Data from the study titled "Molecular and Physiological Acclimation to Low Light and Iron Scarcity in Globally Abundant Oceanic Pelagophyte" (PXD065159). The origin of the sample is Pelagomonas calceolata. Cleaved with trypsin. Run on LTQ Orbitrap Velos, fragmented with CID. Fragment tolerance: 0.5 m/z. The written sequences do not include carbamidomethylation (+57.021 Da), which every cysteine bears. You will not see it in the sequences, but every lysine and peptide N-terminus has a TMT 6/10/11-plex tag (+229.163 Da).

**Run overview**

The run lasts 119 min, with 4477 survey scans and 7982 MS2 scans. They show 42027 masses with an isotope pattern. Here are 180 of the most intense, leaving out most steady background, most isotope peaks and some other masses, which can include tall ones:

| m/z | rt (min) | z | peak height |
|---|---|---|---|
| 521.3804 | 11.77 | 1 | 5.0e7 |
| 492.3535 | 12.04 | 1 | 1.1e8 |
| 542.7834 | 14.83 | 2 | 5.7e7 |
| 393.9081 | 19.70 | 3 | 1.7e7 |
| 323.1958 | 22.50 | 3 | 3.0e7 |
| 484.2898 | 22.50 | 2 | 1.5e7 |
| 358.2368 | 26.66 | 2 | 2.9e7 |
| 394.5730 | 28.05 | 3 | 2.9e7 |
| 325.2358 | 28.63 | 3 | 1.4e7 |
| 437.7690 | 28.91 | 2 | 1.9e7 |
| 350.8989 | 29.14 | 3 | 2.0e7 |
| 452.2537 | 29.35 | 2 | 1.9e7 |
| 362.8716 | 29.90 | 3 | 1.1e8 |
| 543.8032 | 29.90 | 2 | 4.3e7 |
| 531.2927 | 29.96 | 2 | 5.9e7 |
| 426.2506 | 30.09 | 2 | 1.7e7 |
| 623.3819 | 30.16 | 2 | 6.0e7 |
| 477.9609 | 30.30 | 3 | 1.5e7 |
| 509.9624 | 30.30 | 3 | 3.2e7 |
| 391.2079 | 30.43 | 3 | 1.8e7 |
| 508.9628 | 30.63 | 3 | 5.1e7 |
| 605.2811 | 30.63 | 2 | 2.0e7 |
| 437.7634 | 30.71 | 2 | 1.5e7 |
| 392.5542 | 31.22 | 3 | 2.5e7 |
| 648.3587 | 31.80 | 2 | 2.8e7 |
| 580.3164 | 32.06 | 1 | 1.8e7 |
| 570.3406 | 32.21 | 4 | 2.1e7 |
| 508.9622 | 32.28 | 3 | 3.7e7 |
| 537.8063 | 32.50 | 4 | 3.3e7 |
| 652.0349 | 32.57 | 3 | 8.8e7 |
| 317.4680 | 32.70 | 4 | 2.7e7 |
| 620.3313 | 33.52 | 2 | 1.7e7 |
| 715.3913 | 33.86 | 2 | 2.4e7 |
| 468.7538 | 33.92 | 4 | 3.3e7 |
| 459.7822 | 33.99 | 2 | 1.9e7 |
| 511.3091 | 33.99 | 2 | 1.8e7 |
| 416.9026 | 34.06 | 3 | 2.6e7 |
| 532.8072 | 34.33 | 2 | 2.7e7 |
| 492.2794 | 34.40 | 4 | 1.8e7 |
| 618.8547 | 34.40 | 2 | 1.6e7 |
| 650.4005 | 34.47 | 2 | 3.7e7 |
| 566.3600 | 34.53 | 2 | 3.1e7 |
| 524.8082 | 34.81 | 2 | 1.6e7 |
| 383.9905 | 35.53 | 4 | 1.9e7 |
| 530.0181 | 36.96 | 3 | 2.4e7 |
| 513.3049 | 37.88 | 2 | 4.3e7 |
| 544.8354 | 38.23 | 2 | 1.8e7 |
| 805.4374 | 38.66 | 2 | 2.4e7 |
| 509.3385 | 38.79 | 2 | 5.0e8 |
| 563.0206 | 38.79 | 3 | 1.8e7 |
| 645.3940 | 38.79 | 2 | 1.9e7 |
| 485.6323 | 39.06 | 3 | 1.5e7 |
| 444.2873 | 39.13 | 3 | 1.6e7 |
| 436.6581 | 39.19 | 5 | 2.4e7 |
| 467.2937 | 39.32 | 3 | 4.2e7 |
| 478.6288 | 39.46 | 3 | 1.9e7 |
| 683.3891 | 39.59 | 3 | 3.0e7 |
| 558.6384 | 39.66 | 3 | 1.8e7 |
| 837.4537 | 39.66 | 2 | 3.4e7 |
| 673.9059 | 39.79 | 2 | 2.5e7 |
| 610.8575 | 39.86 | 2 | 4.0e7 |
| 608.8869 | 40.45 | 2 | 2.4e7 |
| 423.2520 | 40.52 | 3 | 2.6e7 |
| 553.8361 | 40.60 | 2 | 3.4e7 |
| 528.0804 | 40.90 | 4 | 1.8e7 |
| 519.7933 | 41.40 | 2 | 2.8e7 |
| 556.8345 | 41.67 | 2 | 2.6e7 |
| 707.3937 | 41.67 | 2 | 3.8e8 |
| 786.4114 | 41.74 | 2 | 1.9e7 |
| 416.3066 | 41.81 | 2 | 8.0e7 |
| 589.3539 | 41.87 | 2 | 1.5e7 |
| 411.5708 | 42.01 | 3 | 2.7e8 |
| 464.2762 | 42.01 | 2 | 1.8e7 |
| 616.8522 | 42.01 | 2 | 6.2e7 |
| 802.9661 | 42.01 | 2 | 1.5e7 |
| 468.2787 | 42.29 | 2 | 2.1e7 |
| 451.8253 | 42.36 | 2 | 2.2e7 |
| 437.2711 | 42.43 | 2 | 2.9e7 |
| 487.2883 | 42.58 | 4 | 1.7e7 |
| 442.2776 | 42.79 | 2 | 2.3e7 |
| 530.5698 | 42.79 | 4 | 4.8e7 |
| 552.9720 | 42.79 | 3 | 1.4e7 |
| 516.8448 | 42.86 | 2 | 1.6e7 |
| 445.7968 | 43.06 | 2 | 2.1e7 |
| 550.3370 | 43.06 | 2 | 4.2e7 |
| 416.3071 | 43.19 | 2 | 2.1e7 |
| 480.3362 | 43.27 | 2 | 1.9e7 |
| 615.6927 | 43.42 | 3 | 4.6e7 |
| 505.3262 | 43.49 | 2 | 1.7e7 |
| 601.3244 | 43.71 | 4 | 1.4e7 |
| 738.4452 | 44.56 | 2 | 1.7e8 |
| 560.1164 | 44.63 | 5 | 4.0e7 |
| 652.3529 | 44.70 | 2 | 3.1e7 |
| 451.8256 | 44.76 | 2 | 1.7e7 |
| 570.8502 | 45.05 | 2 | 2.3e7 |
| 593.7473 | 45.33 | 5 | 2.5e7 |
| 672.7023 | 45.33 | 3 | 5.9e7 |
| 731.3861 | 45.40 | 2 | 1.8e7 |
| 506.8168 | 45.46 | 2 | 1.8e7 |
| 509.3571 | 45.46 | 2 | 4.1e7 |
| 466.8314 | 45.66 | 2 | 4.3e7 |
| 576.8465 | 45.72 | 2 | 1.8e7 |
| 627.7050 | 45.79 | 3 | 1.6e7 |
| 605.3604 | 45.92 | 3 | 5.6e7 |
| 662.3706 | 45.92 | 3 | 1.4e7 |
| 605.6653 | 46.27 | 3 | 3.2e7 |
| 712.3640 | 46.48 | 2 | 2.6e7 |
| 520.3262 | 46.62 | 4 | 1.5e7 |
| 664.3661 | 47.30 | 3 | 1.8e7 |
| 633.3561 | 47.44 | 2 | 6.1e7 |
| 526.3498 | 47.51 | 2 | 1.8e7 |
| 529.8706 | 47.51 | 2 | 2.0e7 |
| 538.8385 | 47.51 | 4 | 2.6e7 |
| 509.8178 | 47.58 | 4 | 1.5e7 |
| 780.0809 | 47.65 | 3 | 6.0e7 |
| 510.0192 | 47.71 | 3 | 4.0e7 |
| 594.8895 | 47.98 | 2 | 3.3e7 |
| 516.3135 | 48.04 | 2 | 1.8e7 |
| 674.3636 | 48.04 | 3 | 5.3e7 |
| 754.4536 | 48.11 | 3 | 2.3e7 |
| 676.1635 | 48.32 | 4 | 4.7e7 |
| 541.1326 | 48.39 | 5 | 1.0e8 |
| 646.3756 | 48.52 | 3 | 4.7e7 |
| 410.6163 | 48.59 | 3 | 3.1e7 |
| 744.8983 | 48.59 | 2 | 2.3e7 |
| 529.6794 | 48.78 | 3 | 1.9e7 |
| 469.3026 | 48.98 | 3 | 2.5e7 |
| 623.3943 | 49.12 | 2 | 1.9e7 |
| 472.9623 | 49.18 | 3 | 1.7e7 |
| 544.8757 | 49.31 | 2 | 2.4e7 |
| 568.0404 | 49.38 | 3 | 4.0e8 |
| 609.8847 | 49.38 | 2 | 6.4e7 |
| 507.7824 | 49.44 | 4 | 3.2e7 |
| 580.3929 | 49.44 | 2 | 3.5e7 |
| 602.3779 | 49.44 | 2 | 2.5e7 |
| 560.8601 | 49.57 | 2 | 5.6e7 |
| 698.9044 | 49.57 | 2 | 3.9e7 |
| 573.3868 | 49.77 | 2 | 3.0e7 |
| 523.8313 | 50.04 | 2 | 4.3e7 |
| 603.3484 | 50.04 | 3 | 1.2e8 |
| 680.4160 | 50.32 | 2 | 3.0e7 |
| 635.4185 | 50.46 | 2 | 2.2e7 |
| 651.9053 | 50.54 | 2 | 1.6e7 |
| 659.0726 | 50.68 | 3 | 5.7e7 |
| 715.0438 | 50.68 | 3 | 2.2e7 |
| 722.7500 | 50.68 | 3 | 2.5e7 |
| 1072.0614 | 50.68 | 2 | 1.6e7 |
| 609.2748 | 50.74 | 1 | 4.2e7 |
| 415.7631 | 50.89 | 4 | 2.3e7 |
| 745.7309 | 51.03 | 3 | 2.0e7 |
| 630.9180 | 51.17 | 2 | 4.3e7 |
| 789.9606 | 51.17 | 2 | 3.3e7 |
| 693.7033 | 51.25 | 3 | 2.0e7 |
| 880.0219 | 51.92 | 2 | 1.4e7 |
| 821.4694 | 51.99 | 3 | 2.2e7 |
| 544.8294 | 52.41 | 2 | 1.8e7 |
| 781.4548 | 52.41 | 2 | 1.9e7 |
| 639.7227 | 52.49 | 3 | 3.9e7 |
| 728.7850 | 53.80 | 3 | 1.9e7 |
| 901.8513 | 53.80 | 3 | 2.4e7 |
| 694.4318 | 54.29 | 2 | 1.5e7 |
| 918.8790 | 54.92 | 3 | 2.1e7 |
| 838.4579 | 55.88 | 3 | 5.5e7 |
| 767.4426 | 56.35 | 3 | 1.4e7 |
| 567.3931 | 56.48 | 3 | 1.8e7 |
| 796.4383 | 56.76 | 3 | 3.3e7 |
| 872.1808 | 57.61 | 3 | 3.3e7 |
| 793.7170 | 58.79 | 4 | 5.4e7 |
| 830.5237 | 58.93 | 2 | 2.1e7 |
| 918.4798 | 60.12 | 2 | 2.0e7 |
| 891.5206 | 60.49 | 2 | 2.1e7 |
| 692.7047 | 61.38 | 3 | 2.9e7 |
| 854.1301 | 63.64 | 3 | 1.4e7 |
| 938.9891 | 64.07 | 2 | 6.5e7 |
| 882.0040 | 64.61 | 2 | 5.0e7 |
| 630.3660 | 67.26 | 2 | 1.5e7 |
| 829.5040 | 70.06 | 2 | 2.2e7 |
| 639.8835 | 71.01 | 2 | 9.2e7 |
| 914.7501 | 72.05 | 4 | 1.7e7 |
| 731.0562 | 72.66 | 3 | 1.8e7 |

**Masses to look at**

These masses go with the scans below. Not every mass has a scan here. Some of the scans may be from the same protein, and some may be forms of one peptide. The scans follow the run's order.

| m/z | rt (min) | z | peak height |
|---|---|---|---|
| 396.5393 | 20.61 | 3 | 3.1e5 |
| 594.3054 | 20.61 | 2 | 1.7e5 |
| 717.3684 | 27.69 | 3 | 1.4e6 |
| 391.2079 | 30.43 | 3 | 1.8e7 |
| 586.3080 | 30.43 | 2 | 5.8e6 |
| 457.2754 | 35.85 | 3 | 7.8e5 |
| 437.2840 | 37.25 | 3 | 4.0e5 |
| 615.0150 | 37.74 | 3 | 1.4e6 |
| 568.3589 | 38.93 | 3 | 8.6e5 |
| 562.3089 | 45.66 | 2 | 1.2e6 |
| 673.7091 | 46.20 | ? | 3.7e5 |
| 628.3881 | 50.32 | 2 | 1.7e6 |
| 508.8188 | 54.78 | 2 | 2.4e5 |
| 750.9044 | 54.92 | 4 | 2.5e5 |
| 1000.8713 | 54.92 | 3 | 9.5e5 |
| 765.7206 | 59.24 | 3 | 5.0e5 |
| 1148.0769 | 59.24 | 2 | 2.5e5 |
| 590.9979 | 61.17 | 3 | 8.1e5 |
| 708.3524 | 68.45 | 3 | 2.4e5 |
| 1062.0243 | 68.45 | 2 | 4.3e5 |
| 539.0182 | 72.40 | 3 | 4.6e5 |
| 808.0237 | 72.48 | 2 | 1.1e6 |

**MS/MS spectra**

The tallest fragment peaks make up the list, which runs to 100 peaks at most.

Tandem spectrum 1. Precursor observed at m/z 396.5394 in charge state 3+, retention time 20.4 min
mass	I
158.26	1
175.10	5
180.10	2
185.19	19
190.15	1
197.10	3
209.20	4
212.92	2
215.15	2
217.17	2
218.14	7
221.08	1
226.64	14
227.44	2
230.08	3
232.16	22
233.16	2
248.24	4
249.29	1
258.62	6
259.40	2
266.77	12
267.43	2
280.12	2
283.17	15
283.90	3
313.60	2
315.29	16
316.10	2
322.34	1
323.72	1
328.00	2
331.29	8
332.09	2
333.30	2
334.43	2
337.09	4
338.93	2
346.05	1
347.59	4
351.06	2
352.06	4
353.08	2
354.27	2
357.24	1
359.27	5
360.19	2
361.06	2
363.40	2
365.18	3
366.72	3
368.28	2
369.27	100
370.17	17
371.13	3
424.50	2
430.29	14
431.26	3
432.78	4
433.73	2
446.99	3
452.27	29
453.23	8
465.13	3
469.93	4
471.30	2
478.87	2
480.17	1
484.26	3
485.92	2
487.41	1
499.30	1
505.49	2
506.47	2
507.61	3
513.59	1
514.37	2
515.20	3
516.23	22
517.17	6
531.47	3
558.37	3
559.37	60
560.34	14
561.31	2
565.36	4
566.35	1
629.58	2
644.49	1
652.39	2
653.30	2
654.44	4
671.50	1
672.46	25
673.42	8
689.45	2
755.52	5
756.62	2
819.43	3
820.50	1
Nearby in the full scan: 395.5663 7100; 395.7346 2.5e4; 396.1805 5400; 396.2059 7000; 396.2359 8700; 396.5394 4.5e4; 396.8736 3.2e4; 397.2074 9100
What each peak is:
- y1, 175.10
- y2, 232.16
- y3, 369.27
- y3(2+), 185.19
- y4, 516.23
- y4(2+), 258.62
- y5(2+), 315.29
- b1, 359.27
- b2, 430.29
- b3, 559.37
- b4, 672.46
- b5, 819.43
- b6(2+), 478.87
- b4-18, 654.44
- a1, 331.29
- y3 13C, 370.17
- b2 13C, 431.26
- y4 13C, 517.17
- b3 13C, 560.34
- b4 13C, 673.42
- b5 13C, 820.50
Top hit: EAELM(ox)HGR
Estimated probability: 0.99

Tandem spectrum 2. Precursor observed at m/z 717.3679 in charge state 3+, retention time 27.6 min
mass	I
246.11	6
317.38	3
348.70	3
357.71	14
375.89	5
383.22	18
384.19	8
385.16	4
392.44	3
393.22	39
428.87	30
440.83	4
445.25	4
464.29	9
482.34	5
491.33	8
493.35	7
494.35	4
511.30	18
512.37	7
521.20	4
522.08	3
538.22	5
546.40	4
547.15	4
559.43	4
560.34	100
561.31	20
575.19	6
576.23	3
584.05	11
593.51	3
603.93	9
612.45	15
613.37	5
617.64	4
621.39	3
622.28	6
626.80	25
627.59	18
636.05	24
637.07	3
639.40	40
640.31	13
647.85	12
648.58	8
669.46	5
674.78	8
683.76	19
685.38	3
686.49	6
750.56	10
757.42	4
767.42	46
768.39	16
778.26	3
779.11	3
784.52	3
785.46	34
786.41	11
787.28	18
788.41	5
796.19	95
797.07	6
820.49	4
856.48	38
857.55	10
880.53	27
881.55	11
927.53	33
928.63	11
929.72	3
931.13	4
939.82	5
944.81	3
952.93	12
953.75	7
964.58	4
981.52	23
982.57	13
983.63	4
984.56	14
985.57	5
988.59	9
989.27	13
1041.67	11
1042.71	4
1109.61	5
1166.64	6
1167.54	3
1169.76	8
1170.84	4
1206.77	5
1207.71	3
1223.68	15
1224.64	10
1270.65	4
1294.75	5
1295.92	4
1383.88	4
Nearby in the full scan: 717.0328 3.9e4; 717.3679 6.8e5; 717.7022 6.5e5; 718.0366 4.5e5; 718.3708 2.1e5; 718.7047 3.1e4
What each peak is:
- y2, 246.11
- y3, 383.22
- y4, 511.30
- y5, 639.40
- y6, 767.42
- y7, 880.53
- y7(2+), 440.83
- y8, 981.52
- y8(2+), 491.33
- y9, 1109.61
- y10, 1166.64
- y10(2+), 584.05
- y11, 1223.68
- y11(2+), 612.45
- y12, 1294.75
- y12(2+), 647.85
- y16(2+), 796.19
- b1, 317.38
- b2, 445.25
- b3, 560.34
- b5(2+), 357.71
- b6, 785.46
- b6(2+), 393.22
- b7, 856.48
- b7(2+), 428.87
- b8, 927.53
- b8(2+), 464.29
- b9, 984.56
- b10, 1041.67
- b11, 1169.76
- b12, 1270.65
- b12(2+), 636.05
- b13, 1383.88
- b15(2+), 820.49
- b17(2+), 952.93
- b18(2+), 988.59
- y5-18, 621.39
- y8-17, 964.58
- b12-18(2+), 626.80
- a6, 757.42
- b3 13C, 561.31
- b6 13C, 786.41
- b7 13C, 857.55
- y7 13C, 881.55
- b8 13C, 928.63
- y8 13C, 982.57
- b9 13C, 985.57
- b10 13C, 1042.71
- y10 13C, 1167.54
- b11 13C, 1170.84
- y11 13C, 1224.64
- y12 13C, 1295.92
Top hit: SQDPGAAAGGQTLQQQHAR
Estimated probability: 0.99

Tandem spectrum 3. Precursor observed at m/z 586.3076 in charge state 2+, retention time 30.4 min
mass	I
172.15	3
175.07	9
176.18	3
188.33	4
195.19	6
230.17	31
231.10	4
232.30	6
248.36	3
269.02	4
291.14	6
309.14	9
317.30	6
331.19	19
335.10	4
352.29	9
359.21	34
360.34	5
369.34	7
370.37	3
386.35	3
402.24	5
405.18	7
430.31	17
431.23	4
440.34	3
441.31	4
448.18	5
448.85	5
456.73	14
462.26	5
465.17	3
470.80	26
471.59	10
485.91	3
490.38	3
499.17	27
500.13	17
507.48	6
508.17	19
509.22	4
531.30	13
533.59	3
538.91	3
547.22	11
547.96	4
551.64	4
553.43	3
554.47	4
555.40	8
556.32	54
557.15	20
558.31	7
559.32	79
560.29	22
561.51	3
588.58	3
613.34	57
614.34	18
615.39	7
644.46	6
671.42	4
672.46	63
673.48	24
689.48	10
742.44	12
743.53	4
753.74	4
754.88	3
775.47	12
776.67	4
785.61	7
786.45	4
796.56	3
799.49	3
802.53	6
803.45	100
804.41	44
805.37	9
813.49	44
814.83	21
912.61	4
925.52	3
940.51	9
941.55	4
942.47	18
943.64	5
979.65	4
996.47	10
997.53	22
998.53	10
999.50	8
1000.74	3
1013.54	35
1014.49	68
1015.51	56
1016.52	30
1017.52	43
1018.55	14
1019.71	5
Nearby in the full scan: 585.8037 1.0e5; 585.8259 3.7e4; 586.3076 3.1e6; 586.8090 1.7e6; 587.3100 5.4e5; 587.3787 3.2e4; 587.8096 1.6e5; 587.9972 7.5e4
Relative to scan 1, this peptide measures about 16.00 Da lighter. Recurring here: scan 1's b1, b2, b3, b4, y1, y2 and y3. Moved by the same mass, divided by the ion's charge: that scan's b5 to 803.45, b6(2+) to 470.80.
What each peak is:
- y1, 175.07
- y2, 232.30
- y3, 369.34
- y5, 613.34
- y6, 742.44
- y7, 813.49
- b1, 359.21
- b2, 430.31
- b3, 559.32
- b4, 672.46
- b5, 803.45
- b6, 940.51
- b6(2+), 470.80
- b7, 997.53
- y3-17, 352.29
- a1, 331.19
- a2, 402.24
- a3, 531.30
- a4, 644.46
- a5, 775.47
- b1 13C, 360.34
- b2 13C, 431.23
- b3 13C, 560.29
- y5 13C, 614.34
- b4 13C, 673.48
- y6 13C, 743.53
- b5 13C, 804.41
- b6 13C, 941.55
- b7 13C, 998.53
Top hit: EAELMHGR
Estimated probability: 0.99

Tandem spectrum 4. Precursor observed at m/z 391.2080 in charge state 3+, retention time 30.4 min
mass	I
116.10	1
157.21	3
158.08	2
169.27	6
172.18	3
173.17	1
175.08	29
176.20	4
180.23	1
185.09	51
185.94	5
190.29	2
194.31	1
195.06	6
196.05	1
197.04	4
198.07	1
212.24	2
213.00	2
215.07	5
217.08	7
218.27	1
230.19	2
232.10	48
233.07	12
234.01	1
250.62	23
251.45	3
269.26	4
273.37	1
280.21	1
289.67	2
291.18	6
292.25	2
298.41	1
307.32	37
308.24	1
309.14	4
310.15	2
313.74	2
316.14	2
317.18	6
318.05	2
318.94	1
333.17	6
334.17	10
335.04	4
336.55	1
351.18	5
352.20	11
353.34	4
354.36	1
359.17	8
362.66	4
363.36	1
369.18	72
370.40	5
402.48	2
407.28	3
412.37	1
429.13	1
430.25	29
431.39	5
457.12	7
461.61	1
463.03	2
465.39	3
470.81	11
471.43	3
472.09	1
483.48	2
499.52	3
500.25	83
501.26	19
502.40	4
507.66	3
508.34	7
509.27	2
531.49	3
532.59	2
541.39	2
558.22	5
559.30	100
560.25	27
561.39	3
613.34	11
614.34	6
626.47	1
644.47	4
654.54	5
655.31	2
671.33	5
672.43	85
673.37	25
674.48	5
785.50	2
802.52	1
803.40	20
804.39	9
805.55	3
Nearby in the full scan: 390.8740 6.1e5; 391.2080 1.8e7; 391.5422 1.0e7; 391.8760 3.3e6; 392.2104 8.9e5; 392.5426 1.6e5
Same neutral mass as scan 3, at another charge and at about the same time. The peaks in common include scan 3's b3, b4, b5, b6(2+), y1, y2, y3 and y5.
What each peak is:
- y1, 175.08
- y2, 232.10
- y3, 369.18
- y3(2+), 185.09
- y4, 500.25
- y4(2+), 250.62
- y5, 613.34
- y5(2+), 307.32
- y7(2+), 407.28
- b1, 359.17
- b2, 430.25
- b3, 559.30
- b4, 672.43
- b5, 803.40
- b6(2+), 470.81
- y2-17, 215.07
- y3-18, 351.18
- y3-17, 352.20
- b2 13C, 431.39
- y4 13C, 501.26
- b3 13C, 560.25
- y5 13C, 614.34
- b4 13C, 673.37
- b5 13C, 804.39
Top hit: EAELMHGR
Estimated probability: 0.99

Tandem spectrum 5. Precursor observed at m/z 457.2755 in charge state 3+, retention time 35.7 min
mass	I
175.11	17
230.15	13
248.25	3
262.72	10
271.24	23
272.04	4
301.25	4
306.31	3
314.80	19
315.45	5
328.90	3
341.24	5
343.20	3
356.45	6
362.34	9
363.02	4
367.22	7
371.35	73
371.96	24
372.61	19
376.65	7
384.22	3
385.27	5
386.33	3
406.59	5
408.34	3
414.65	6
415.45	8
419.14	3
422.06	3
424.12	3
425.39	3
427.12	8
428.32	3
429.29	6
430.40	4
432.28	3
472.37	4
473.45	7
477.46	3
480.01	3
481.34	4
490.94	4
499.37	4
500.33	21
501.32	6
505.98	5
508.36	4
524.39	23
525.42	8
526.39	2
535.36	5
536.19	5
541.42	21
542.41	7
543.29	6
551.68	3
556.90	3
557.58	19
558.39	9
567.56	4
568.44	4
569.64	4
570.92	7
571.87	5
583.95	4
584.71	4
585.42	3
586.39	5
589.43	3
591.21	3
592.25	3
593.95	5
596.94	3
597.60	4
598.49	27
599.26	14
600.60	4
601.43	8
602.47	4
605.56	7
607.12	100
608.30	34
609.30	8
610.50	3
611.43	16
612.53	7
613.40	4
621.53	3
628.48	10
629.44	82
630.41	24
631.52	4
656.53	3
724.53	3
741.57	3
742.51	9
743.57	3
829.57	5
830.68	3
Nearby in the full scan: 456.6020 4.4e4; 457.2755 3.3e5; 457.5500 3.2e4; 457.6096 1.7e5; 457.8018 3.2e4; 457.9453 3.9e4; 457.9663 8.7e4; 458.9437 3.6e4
What each peak is:
- y1, 175.11
- y4, 541.42
- y4(2+), 271.24
- y5, 628.48
- y5(2+), 314.80
- y6, 741.57
- y6(2+), 371.35
- b1, 301.25
- b4, 500.33
- b5, 629.44
- b6, 742.51
- b6(2+), 371.96
- b7, 829.57
- b10(2+), 598.49
- y4-17, 524.39
- y6-18(2+), 362.34
- b5-18 or y5-17, 611.43
- b4 13C, 501.32
- y4-17 13C, 525.42
- y4 13C, 542.41
- b5 13C, 630.41
- b6 13C, 743.57
Top hit: AAAGELSPLRR
Estimated probability: 0.99

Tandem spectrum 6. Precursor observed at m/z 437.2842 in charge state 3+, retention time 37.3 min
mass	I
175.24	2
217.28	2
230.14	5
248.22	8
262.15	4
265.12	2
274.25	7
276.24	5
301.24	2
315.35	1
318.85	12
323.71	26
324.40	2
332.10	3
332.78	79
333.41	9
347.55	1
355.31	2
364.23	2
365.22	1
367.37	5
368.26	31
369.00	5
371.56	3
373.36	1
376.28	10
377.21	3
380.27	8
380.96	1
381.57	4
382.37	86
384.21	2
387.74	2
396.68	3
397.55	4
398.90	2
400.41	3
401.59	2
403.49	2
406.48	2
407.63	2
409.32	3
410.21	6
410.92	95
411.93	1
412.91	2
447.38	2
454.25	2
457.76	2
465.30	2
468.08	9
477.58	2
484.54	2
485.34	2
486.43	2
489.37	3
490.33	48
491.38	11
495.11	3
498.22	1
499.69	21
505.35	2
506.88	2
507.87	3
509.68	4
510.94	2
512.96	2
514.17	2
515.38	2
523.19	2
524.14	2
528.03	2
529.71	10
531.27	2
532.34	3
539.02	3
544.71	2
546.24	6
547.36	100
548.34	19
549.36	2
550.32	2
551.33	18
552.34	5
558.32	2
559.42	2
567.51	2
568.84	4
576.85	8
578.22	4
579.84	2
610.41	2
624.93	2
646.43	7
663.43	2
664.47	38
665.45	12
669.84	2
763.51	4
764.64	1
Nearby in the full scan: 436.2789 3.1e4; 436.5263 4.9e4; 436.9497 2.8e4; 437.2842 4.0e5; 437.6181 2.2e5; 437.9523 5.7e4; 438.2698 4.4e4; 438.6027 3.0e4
What each peak is:
- y1, 376.28
- y3, 490.33
- y4, 547.36
- y6(2+), 380.27
- b3, 551.33
- b4, 664.47
- b4(2+), 332.78
- b5, 763.51
- b5(2+), 382.37
- b6(2+), 410.92
- b8(2+), 468.08
- y5(2+) or b4-18(2+), 323.71
- y1 13C, 377.21
- y3 13C, 491.38
- y4 13C, 548.34
- b3 13C, 552.34
- b4 13C, 665.45
- b5 13C, 764.64
Top hit: HALLVGGGK
Estimated probability: 0.99

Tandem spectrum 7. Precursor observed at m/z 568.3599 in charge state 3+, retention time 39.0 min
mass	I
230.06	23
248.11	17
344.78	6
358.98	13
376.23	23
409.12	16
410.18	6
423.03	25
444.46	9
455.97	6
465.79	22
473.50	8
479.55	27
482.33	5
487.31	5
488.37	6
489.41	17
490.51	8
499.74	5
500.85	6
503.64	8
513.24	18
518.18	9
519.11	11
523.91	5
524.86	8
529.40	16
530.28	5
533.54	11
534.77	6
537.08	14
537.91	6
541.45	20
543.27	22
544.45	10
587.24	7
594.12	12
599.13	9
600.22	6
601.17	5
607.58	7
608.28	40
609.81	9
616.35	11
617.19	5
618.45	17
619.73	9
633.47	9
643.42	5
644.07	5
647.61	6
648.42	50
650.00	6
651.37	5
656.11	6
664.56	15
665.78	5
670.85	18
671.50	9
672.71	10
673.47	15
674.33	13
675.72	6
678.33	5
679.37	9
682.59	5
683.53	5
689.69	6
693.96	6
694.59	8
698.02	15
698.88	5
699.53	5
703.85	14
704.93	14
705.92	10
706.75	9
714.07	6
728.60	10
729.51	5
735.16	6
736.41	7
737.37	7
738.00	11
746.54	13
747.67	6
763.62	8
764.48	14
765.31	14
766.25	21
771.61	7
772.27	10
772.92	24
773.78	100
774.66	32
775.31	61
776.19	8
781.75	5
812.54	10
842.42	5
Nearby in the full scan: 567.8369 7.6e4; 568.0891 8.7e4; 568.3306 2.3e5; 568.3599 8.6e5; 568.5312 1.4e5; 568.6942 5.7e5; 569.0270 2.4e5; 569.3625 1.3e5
What each peak is:
- y1, 376.23
- y2, 489.41
- y3, 618.45
- y4, 746.54
- b3(2+), 423.03
- b4(2+), 479.55
- b6(2+), 608.28
- y4 13C, 747.67
Top hit: EKQLQEIK
Estimated probability: 0.90

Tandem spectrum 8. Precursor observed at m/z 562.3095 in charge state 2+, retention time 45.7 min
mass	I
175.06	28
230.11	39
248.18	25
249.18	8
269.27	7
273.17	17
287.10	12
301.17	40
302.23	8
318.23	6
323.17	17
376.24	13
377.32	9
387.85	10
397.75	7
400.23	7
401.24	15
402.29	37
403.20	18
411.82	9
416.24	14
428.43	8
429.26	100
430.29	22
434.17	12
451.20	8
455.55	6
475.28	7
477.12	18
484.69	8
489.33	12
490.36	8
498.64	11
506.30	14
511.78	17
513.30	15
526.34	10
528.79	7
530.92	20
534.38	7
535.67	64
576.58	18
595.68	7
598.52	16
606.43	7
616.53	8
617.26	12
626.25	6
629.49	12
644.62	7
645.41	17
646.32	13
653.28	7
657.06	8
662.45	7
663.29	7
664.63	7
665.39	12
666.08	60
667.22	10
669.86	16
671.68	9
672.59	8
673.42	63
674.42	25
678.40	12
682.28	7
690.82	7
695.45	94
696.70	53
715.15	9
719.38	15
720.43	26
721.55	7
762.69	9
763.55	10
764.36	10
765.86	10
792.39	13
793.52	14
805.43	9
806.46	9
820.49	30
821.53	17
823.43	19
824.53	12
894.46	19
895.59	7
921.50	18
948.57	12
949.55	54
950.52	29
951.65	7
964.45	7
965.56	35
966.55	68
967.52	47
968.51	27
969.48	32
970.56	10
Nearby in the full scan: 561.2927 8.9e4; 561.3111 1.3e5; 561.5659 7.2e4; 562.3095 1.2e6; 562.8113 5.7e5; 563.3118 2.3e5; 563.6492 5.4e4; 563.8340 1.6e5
What each peak is:
- y1, 175.06
- y3, 451.20
- y5, 695.45
- y6, 823.43
- b1, 301.17
- b2, 429.26
- b3, 526.34
- b4, 673.42
- b5, 820.49
- b6, 949.55
- y6-18, 805.43
- a1, 273.17
- a2, 401.24
- b2 13C, 430.29
- b4 13C, 674.42
- b5 13C, 821.53
- y6 13C, 824.53
- b6 13C, 950.52
Top hit: AQPFFER
Estimated probability: 0.90

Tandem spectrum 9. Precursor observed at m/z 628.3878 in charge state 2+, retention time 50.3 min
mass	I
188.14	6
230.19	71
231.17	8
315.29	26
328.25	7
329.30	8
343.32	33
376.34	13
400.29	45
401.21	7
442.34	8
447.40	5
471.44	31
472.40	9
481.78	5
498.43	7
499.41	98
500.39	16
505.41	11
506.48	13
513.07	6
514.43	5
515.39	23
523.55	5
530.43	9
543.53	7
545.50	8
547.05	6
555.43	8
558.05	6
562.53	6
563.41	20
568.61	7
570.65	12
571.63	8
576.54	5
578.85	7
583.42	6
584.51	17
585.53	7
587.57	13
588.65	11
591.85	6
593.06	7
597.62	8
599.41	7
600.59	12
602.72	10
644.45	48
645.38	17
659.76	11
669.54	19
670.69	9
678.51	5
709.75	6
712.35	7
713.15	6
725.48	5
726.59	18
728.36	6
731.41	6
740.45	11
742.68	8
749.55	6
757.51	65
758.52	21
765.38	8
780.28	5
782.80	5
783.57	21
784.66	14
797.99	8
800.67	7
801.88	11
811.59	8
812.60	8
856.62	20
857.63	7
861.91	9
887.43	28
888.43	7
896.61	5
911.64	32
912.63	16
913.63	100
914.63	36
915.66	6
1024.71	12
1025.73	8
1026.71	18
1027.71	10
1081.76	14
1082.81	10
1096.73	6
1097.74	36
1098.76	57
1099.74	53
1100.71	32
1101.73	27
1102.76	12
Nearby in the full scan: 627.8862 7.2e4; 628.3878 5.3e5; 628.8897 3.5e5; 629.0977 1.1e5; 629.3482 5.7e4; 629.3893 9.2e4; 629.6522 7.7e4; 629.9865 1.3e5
What each peak is:
- y5, 530.43
- y7, 644.45
- y8, 757.51
- y9, 856.62
- y10, 913.63
- b1, 343.32
- b2, 400.29
- b3, 499.41
- b5, 669.54
- b6, 726.59
- b7, 783.57
- b8, 911.64
- b9, 1024.71
- b10, 1081.76
- y3-17, 328.25
- y8-17, 740.45
- y10-17, 896.61
- a1, 315.29
- a3, 471.44
- a4, 584.51
- b2 13C, 401.21
- b3 13C, 500.39
- y7 13C, 645.38
- b5 13C, 670.69
- y8 13C, 758.52
- y9 13C, 857.63
- b8 13C, 912.63
- y10 13C, 914.63
- b9 13C, 1025.73
- b10 13C, 1082.81
Top hit: IGVLGGGQLGR
Estimated probability: 0.99

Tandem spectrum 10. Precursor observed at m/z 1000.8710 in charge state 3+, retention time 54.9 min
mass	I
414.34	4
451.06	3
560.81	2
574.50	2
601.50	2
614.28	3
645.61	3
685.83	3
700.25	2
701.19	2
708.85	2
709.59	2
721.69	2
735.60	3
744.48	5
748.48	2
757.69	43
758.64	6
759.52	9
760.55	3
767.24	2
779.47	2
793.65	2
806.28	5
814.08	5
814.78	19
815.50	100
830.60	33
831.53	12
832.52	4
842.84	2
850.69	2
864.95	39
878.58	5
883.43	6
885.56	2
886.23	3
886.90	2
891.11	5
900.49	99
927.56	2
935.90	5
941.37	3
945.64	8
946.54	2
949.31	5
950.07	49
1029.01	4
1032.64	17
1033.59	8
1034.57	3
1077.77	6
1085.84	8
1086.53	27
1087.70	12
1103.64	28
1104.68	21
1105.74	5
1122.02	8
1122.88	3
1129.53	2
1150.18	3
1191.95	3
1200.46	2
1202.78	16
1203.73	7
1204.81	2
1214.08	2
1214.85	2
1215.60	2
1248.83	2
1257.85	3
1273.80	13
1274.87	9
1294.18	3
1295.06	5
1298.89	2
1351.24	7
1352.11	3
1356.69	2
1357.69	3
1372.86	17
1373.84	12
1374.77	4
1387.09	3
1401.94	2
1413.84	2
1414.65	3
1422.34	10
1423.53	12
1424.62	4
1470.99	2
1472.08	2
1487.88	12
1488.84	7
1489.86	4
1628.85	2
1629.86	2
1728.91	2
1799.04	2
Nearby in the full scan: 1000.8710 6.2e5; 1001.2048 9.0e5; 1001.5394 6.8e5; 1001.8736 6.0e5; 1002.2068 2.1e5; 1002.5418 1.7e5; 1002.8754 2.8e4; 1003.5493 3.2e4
What each peak is:
- y5, 601.50
- y7, 759.52
- y8, 830.60
- y9, 945.64
- y10, 1032.64
- y11, 1103.64
- y12, 1202.78
- y13, 1273.80
- y14, 1372.86
- y15, 1487.88
- y26(2+), 1294.18
- b2, 414.34
- b3, 574.50
- b13(2+), 757.69
- b14, 1628.85
- b14(2+), 814.78
- b16, 1799.04
- b21(2+), 1122.02
- b22(2+), 1150.18
- b27(2+), 1413.84
- y9-18, 927.56
- b20(2+) or y11-17, 1086.53
- y7 13C, 760.55
- y8 13C, 831.53
- y9 13C, 946.54
- y10 13C, 1033.59
- y11 13C, 1104.68
- y12 13C, 1203.73
- y13 13C, 1274.87
- y14 13C, 1373.84
- y15 13C, 1488.84
- b14 13C, 1629.86
Top hit: ALCAVRPTGAATDDVAVASDAGTLTVLR
Estimated probability: 0.99

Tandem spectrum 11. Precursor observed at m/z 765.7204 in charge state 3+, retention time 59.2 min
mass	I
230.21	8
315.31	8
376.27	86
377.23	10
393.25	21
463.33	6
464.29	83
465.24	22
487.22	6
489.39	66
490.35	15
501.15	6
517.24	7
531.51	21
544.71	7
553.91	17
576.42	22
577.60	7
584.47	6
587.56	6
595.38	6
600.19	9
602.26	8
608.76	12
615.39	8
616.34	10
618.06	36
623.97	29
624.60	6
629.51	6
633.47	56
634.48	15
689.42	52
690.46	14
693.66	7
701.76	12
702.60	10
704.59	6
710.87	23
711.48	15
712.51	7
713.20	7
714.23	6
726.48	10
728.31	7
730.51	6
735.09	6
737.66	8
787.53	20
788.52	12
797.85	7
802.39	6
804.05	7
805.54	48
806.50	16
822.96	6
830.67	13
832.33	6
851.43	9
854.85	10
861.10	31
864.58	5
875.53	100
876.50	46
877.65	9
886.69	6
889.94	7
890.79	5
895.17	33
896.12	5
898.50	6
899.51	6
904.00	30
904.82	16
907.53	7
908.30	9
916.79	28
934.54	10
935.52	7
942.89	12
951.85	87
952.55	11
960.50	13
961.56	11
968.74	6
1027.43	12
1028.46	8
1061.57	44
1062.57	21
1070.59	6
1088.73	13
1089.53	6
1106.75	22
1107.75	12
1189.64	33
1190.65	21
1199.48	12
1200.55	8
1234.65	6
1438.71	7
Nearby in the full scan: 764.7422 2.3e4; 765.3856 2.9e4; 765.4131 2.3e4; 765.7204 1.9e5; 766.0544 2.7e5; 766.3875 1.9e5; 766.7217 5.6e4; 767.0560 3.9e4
What each peak is:
- y1, 376.27
- y2, 489.39
- y3, 576.42
- y4, 633.47
- y6, 805.54
- y7, 934.54
- y9(2+), 553.91
- y10, 1234.65
- y10(2+), 618.06
- y11(2+), 710.87
- y12(2+), 804.05
- y15(2+), 916.79
- y16(2+), 951.85
- b1, 393.25
- b2, 464.29
- b5, 689.42
- b6, 875.53
- b7, 1061.57
- b8, 1189.64
- b8(2+), 595.38
- b9(2+), 623.97
- b15(2+), 904.00
- b16(2+), 960.50
- y4-17, 616.34
- y5-18, 730.51
- y6-18, 787.53
- y13-18(2+), 830.67
- y15-18(2+), 907.53
- b13-18(2+), 822.96
- b14-18(2+), 851.43
- b15-18(2+), 895.17
- y1 13C, 377.23
- b2 13C, 465.24
- y2 13C, 490.35
- y3 13C, 577.60
- y4 13C, 634.48
- b5 13C, 690.46
- y6-18 13C, 788.52
- y6 13C, 806.50
- b6 13C, 876.50
- y7 13C, 935.52
- b7 13C, 1062.57
- b8 13C, 1190.65
Top hit: YAPGAWWQGDEGDGSLK
Estimated probability: 0.99

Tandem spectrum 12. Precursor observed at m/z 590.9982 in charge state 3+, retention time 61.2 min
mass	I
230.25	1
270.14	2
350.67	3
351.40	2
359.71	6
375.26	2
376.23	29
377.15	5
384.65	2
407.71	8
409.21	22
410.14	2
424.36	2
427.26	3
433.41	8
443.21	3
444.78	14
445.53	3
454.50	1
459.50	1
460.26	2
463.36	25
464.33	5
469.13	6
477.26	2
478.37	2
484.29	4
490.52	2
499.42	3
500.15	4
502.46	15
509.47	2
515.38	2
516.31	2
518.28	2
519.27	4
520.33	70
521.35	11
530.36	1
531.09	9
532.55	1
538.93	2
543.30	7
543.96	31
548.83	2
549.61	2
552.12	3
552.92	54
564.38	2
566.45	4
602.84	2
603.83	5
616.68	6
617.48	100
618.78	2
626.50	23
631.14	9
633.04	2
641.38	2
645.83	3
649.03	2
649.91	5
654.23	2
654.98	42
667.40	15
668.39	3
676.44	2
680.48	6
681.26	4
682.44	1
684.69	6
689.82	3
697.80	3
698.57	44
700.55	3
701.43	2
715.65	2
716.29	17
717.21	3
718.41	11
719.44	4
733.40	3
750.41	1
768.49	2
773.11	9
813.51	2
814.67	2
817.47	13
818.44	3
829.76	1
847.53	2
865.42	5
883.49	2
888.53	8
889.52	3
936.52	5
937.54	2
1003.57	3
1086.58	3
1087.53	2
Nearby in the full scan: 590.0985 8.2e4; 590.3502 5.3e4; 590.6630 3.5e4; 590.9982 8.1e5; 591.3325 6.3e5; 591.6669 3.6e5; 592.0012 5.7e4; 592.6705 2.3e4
What each peak is:
- y1, 376.23
- y2, 463.36
- y3, 520.33
- y4, 667.40
- b3, 443.21
- b5, 718.41
- b6, 817.47
- b6(2+), 409.21
- b7, 888.53
- b7(2+), 444.78
- b8, 1003.57
- b8(2+), 502.46
- b9(2+), 552.92
- b10(2+), 626.50
- b11(2+), 654.98
- b12(2+), 698.57
- y6-18, 865.42
- y6-18(2+), 433.41
- y7-18, 936.52
- b9-18, 1086.58
- b9-18(2+), 543.96
- b10-18(2+), 617.48
- y1 13C, 377.15
- y2 13C, 464.33
- y3 13C, 521.35
- y4 13C, 668.39
- b5 13C, 719.44
- b6 13C, 818.44
- b7 13C, 889.52
- y7-18 13C, 937.54
- b9-18 13C, 1087.53
Top hit: AAAQFVADTFGSK
Estimated probability: 0.99

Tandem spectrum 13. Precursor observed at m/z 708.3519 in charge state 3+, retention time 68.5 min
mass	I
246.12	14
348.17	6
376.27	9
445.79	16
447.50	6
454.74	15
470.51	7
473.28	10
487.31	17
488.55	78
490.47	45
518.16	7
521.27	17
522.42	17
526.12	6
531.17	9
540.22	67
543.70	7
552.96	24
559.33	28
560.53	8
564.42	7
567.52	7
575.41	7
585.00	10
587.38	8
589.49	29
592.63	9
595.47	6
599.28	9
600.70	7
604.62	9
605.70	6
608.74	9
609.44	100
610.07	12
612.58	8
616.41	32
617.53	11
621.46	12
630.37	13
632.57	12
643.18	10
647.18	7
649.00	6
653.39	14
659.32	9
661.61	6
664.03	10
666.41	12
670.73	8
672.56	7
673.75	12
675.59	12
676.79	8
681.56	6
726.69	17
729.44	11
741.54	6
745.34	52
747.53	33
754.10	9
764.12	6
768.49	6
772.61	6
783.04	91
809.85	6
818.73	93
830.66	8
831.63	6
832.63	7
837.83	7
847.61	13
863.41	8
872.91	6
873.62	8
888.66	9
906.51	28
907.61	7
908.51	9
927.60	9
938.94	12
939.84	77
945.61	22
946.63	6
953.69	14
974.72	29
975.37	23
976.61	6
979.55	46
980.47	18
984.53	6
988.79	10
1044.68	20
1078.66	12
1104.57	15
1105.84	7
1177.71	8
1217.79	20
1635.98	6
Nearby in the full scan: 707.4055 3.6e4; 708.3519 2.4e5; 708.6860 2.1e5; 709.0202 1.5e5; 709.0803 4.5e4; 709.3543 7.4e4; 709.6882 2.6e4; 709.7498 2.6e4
What each peak is:
- y5, 488.55
- y6, 559.33
- y7, 630.37
- y9, 906.51
- b3, 621.46
- b5, 847.61
- b7, 1104.57
- b8, 1217.79
- b8(2+), 609.44
- b10(2+), 747.53
- b11(2+), 783.04
- b12, 1635.98
- b12(2+), 818.73
- b16(2+), 988.79
- y8-18, 741.54
- b16-18(2+), 979.55
- y9 13C, 907.61
Top hit: LYDPEEQIFEAAPATAE
Estimated probability: 0.90

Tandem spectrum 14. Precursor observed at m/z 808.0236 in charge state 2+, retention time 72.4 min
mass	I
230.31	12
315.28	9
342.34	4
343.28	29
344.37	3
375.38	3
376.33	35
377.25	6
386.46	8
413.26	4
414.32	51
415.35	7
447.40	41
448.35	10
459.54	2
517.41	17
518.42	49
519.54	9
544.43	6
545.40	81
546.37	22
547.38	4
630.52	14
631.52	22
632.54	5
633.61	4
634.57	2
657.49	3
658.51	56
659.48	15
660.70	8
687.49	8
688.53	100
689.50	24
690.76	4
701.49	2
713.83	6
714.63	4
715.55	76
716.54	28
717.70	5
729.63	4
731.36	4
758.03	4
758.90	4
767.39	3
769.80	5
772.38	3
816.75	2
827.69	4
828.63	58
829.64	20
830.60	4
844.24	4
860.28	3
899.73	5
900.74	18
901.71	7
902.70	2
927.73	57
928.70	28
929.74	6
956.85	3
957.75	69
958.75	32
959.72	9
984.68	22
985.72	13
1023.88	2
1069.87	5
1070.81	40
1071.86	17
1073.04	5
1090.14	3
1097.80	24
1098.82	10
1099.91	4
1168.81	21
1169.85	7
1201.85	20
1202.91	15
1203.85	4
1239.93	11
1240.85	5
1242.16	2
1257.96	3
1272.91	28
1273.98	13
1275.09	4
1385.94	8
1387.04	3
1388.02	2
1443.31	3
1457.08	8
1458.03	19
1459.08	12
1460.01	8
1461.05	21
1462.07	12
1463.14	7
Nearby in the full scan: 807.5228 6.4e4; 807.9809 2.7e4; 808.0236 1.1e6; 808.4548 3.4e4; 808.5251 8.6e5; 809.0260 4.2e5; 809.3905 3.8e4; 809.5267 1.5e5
What each peak is:
- y1, 376.33
- y2, 447.40
- y3, 518.42
- y4, 631.52
- y5, 688.53
- y7, 900.74
- y8, 957.75
- y9, 1070.81
- y10, 1201.85
- y11, 1272.91
- b1, 343.28
- b2, 414.32
- b3, 545.40
- b4, 658.51
- b5, 715.55
- b6, 828.63
- b7, 927.73
- b8, 984.68
- b9, 1097.80
- b10, 1168.81
- b11, 1239.93
- a1, 315.28
- a2, 386.46
- a3, 517.41
- a4, 630.52
- a5, 687.49
- y1 13C, 377.25
- b2 13C, 415.35
- y2 13C, 448.35
- y3 13C, 519.54
- b3 13C, 546.37
- y4 13C, 632.54
- b4 13C, 659.48
- y5 13C, 689.50
- b5 13C, 716.54
- b6 13C, 829.64
- y7 13C, 901.71
- b7 13C, 928.70
- y8 13C, 958.75
- b8 13C, 985.72
- y9 13C, 1071.86
- b9 13C, 1098.82
- b10 13C, 1169.85
- y10 13C, 1202.91
- b11 13C, 1240.85
- y11 13C, 1273.98
Top hit: LAMLGIVGLAAK
Estimated probability: 0.99

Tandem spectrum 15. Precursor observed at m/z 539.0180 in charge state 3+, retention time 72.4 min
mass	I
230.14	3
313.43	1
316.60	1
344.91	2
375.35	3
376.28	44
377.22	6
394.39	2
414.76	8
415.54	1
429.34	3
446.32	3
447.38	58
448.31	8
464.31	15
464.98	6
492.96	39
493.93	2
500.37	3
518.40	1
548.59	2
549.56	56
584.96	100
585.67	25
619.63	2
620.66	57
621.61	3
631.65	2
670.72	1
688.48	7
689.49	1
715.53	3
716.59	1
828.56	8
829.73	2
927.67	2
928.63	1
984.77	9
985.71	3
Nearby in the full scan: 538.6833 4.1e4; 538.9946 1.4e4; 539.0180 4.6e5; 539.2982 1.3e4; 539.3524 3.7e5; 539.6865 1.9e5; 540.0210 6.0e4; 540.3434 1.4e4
Same neutral mass as scan 14, in a different charge state and at about the same time. Recurring here: scan 14's b6, b7, b8, y1, y2, y3, y4 and y5.
What each peak is:
- y1, 376.28
- y2, 447.38
- y3, 518.40
- y4, 631.65
- y5, 688.48
- y6(2+), 394.39
- b5, 715.53
- b6, 828.56
- b6(2+), 414.76
- b7, 927.67
- b7(2+), 464.31
- b8, 984.77
- b8(2+), 492.96
- b9(2+), 549.56
- b10(2+), 584.96
- b11(2+), 620.66
- y2-18, 429.34
- y3-18, 500.37
- y1 13C, 377.22
- y2 13C, 448.31
- y5 13C, 689.49
- b5 13C, 716.59
- b6 13C, 829.73
- b7 13C, 928.63
- b8 13C, 985.71
Top hit: LAMLGIVGLAAK
Estimated probability: 0.99

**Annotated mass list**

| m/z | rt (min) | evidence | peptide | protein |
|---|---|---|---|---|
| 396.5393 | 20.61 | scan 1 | EAELM(ox)HGR | Plastid light harvesting protein (A0A6S8TQ14) |
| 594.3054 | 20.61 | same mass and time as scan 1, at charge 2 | EAELM(ox)HGR | Plastid light harvesting protein (A0A6S8TQ14) |
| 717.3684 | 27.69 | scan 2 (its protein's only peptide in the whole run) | SQDPGAAAGGQTLQQQHAR | T-complex protein 1 subunit eta (A0A8J2SMC1) (rests on one peptide) |
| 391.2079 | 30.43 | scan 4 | EAELMHGR | Plastid light harvesting protein (A0A6S8TQ14) |
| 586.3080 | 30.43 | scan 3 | EAELMHGR | Plastid light harvesting protein (A0A6S8TQ14) |
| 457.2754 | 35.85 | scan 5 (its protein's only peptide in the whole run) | AAAGELSPLRR | MIF4G-like type 1 domain-containing protein (A0A8J2X4H0) (rests on one peptide) |
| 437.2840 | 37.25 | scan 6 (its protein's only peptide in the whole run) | HALLVGGGK | Tyrosine--tRNA ligase (A0A6S8RKP2) (rests on one peptide) |
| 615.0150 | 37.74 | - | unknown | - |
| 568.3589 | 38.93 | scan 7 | EKQLQEIK | Plastid light harvesting protein (A0A6S8TQ14) |
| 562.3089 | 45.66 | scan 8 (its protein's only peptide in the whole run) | AQPFFER | peptidylprolyl isomerase (A0A8J2X3T4) (rests on one peptide) |
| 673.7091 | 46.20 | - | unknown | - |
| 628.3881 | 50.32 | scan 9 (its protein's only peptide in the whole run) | IGVLGGGQLGR | ATP-grasp domain-containing protein (A0A8J2WTF3) (rests on one peptide) |
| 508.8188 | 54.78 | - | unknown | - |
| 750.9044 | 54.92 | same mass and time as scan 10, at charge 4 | ALCAVRPTGAATDDVAVASDAGTLTVLR | DNA damage-binding protein 1 (A0A8J2SGG8) |
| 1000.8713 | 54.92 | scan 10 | ALCAVRPTGAATDDVAVASDAGTLTVLR | DNA damage-binding protein 1 (A0A8J2SGG8) |
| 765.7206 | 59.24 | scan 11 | YAPGAWWQGDEGDGSLK | Plastid light harvesting protein (A0A6S8TQ14) |
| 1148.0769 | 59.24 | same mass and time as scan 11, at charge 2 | YAPGAWWQGDEGDGSLK | Plastid light harvesting protein (A0A6S8TQ14) |
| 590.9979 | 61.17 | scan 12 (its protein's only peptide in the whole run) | AAAQFVADTFGSK | phosphoglycerate mutase (2,3-diphosphoglycerate-dependent) (A0A8J2S7S6) (rests on one peptide) |
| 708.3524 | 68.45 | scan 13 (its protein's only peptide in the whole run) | LYDPEEQIFEAAPATAE | CSN8/PSMD8/EIF3K domain-containing protein (A0A7S3ZRY4) (rests on one peptide) |
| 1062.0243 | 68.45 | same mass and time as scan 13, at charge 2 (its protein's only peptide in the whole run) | LYDPEEQIFEAAPATAE | CSN8/PSMD8/EIF3K domain-containing protein (A0A7S3ZRY4) (rests on one peptide) |
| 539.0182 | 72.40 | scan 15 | LAMLGIVGLAAK | a variant or close relative of Plastid light harvesting protein (A0A6S8TQ14) |
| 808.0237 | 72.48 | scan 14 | LAMLGIVGLAAK | a variant or close relative of Plastid light harvesting protein (A0A6S8TQ14) |

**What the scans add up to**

- Scans 1, 3, 4, 7, 11, 14 and 15: 4 peptides of Plastid light harvesting protein (PCAL00307_LOCUS8122, A0A6S8TQ14) or of its close relatives.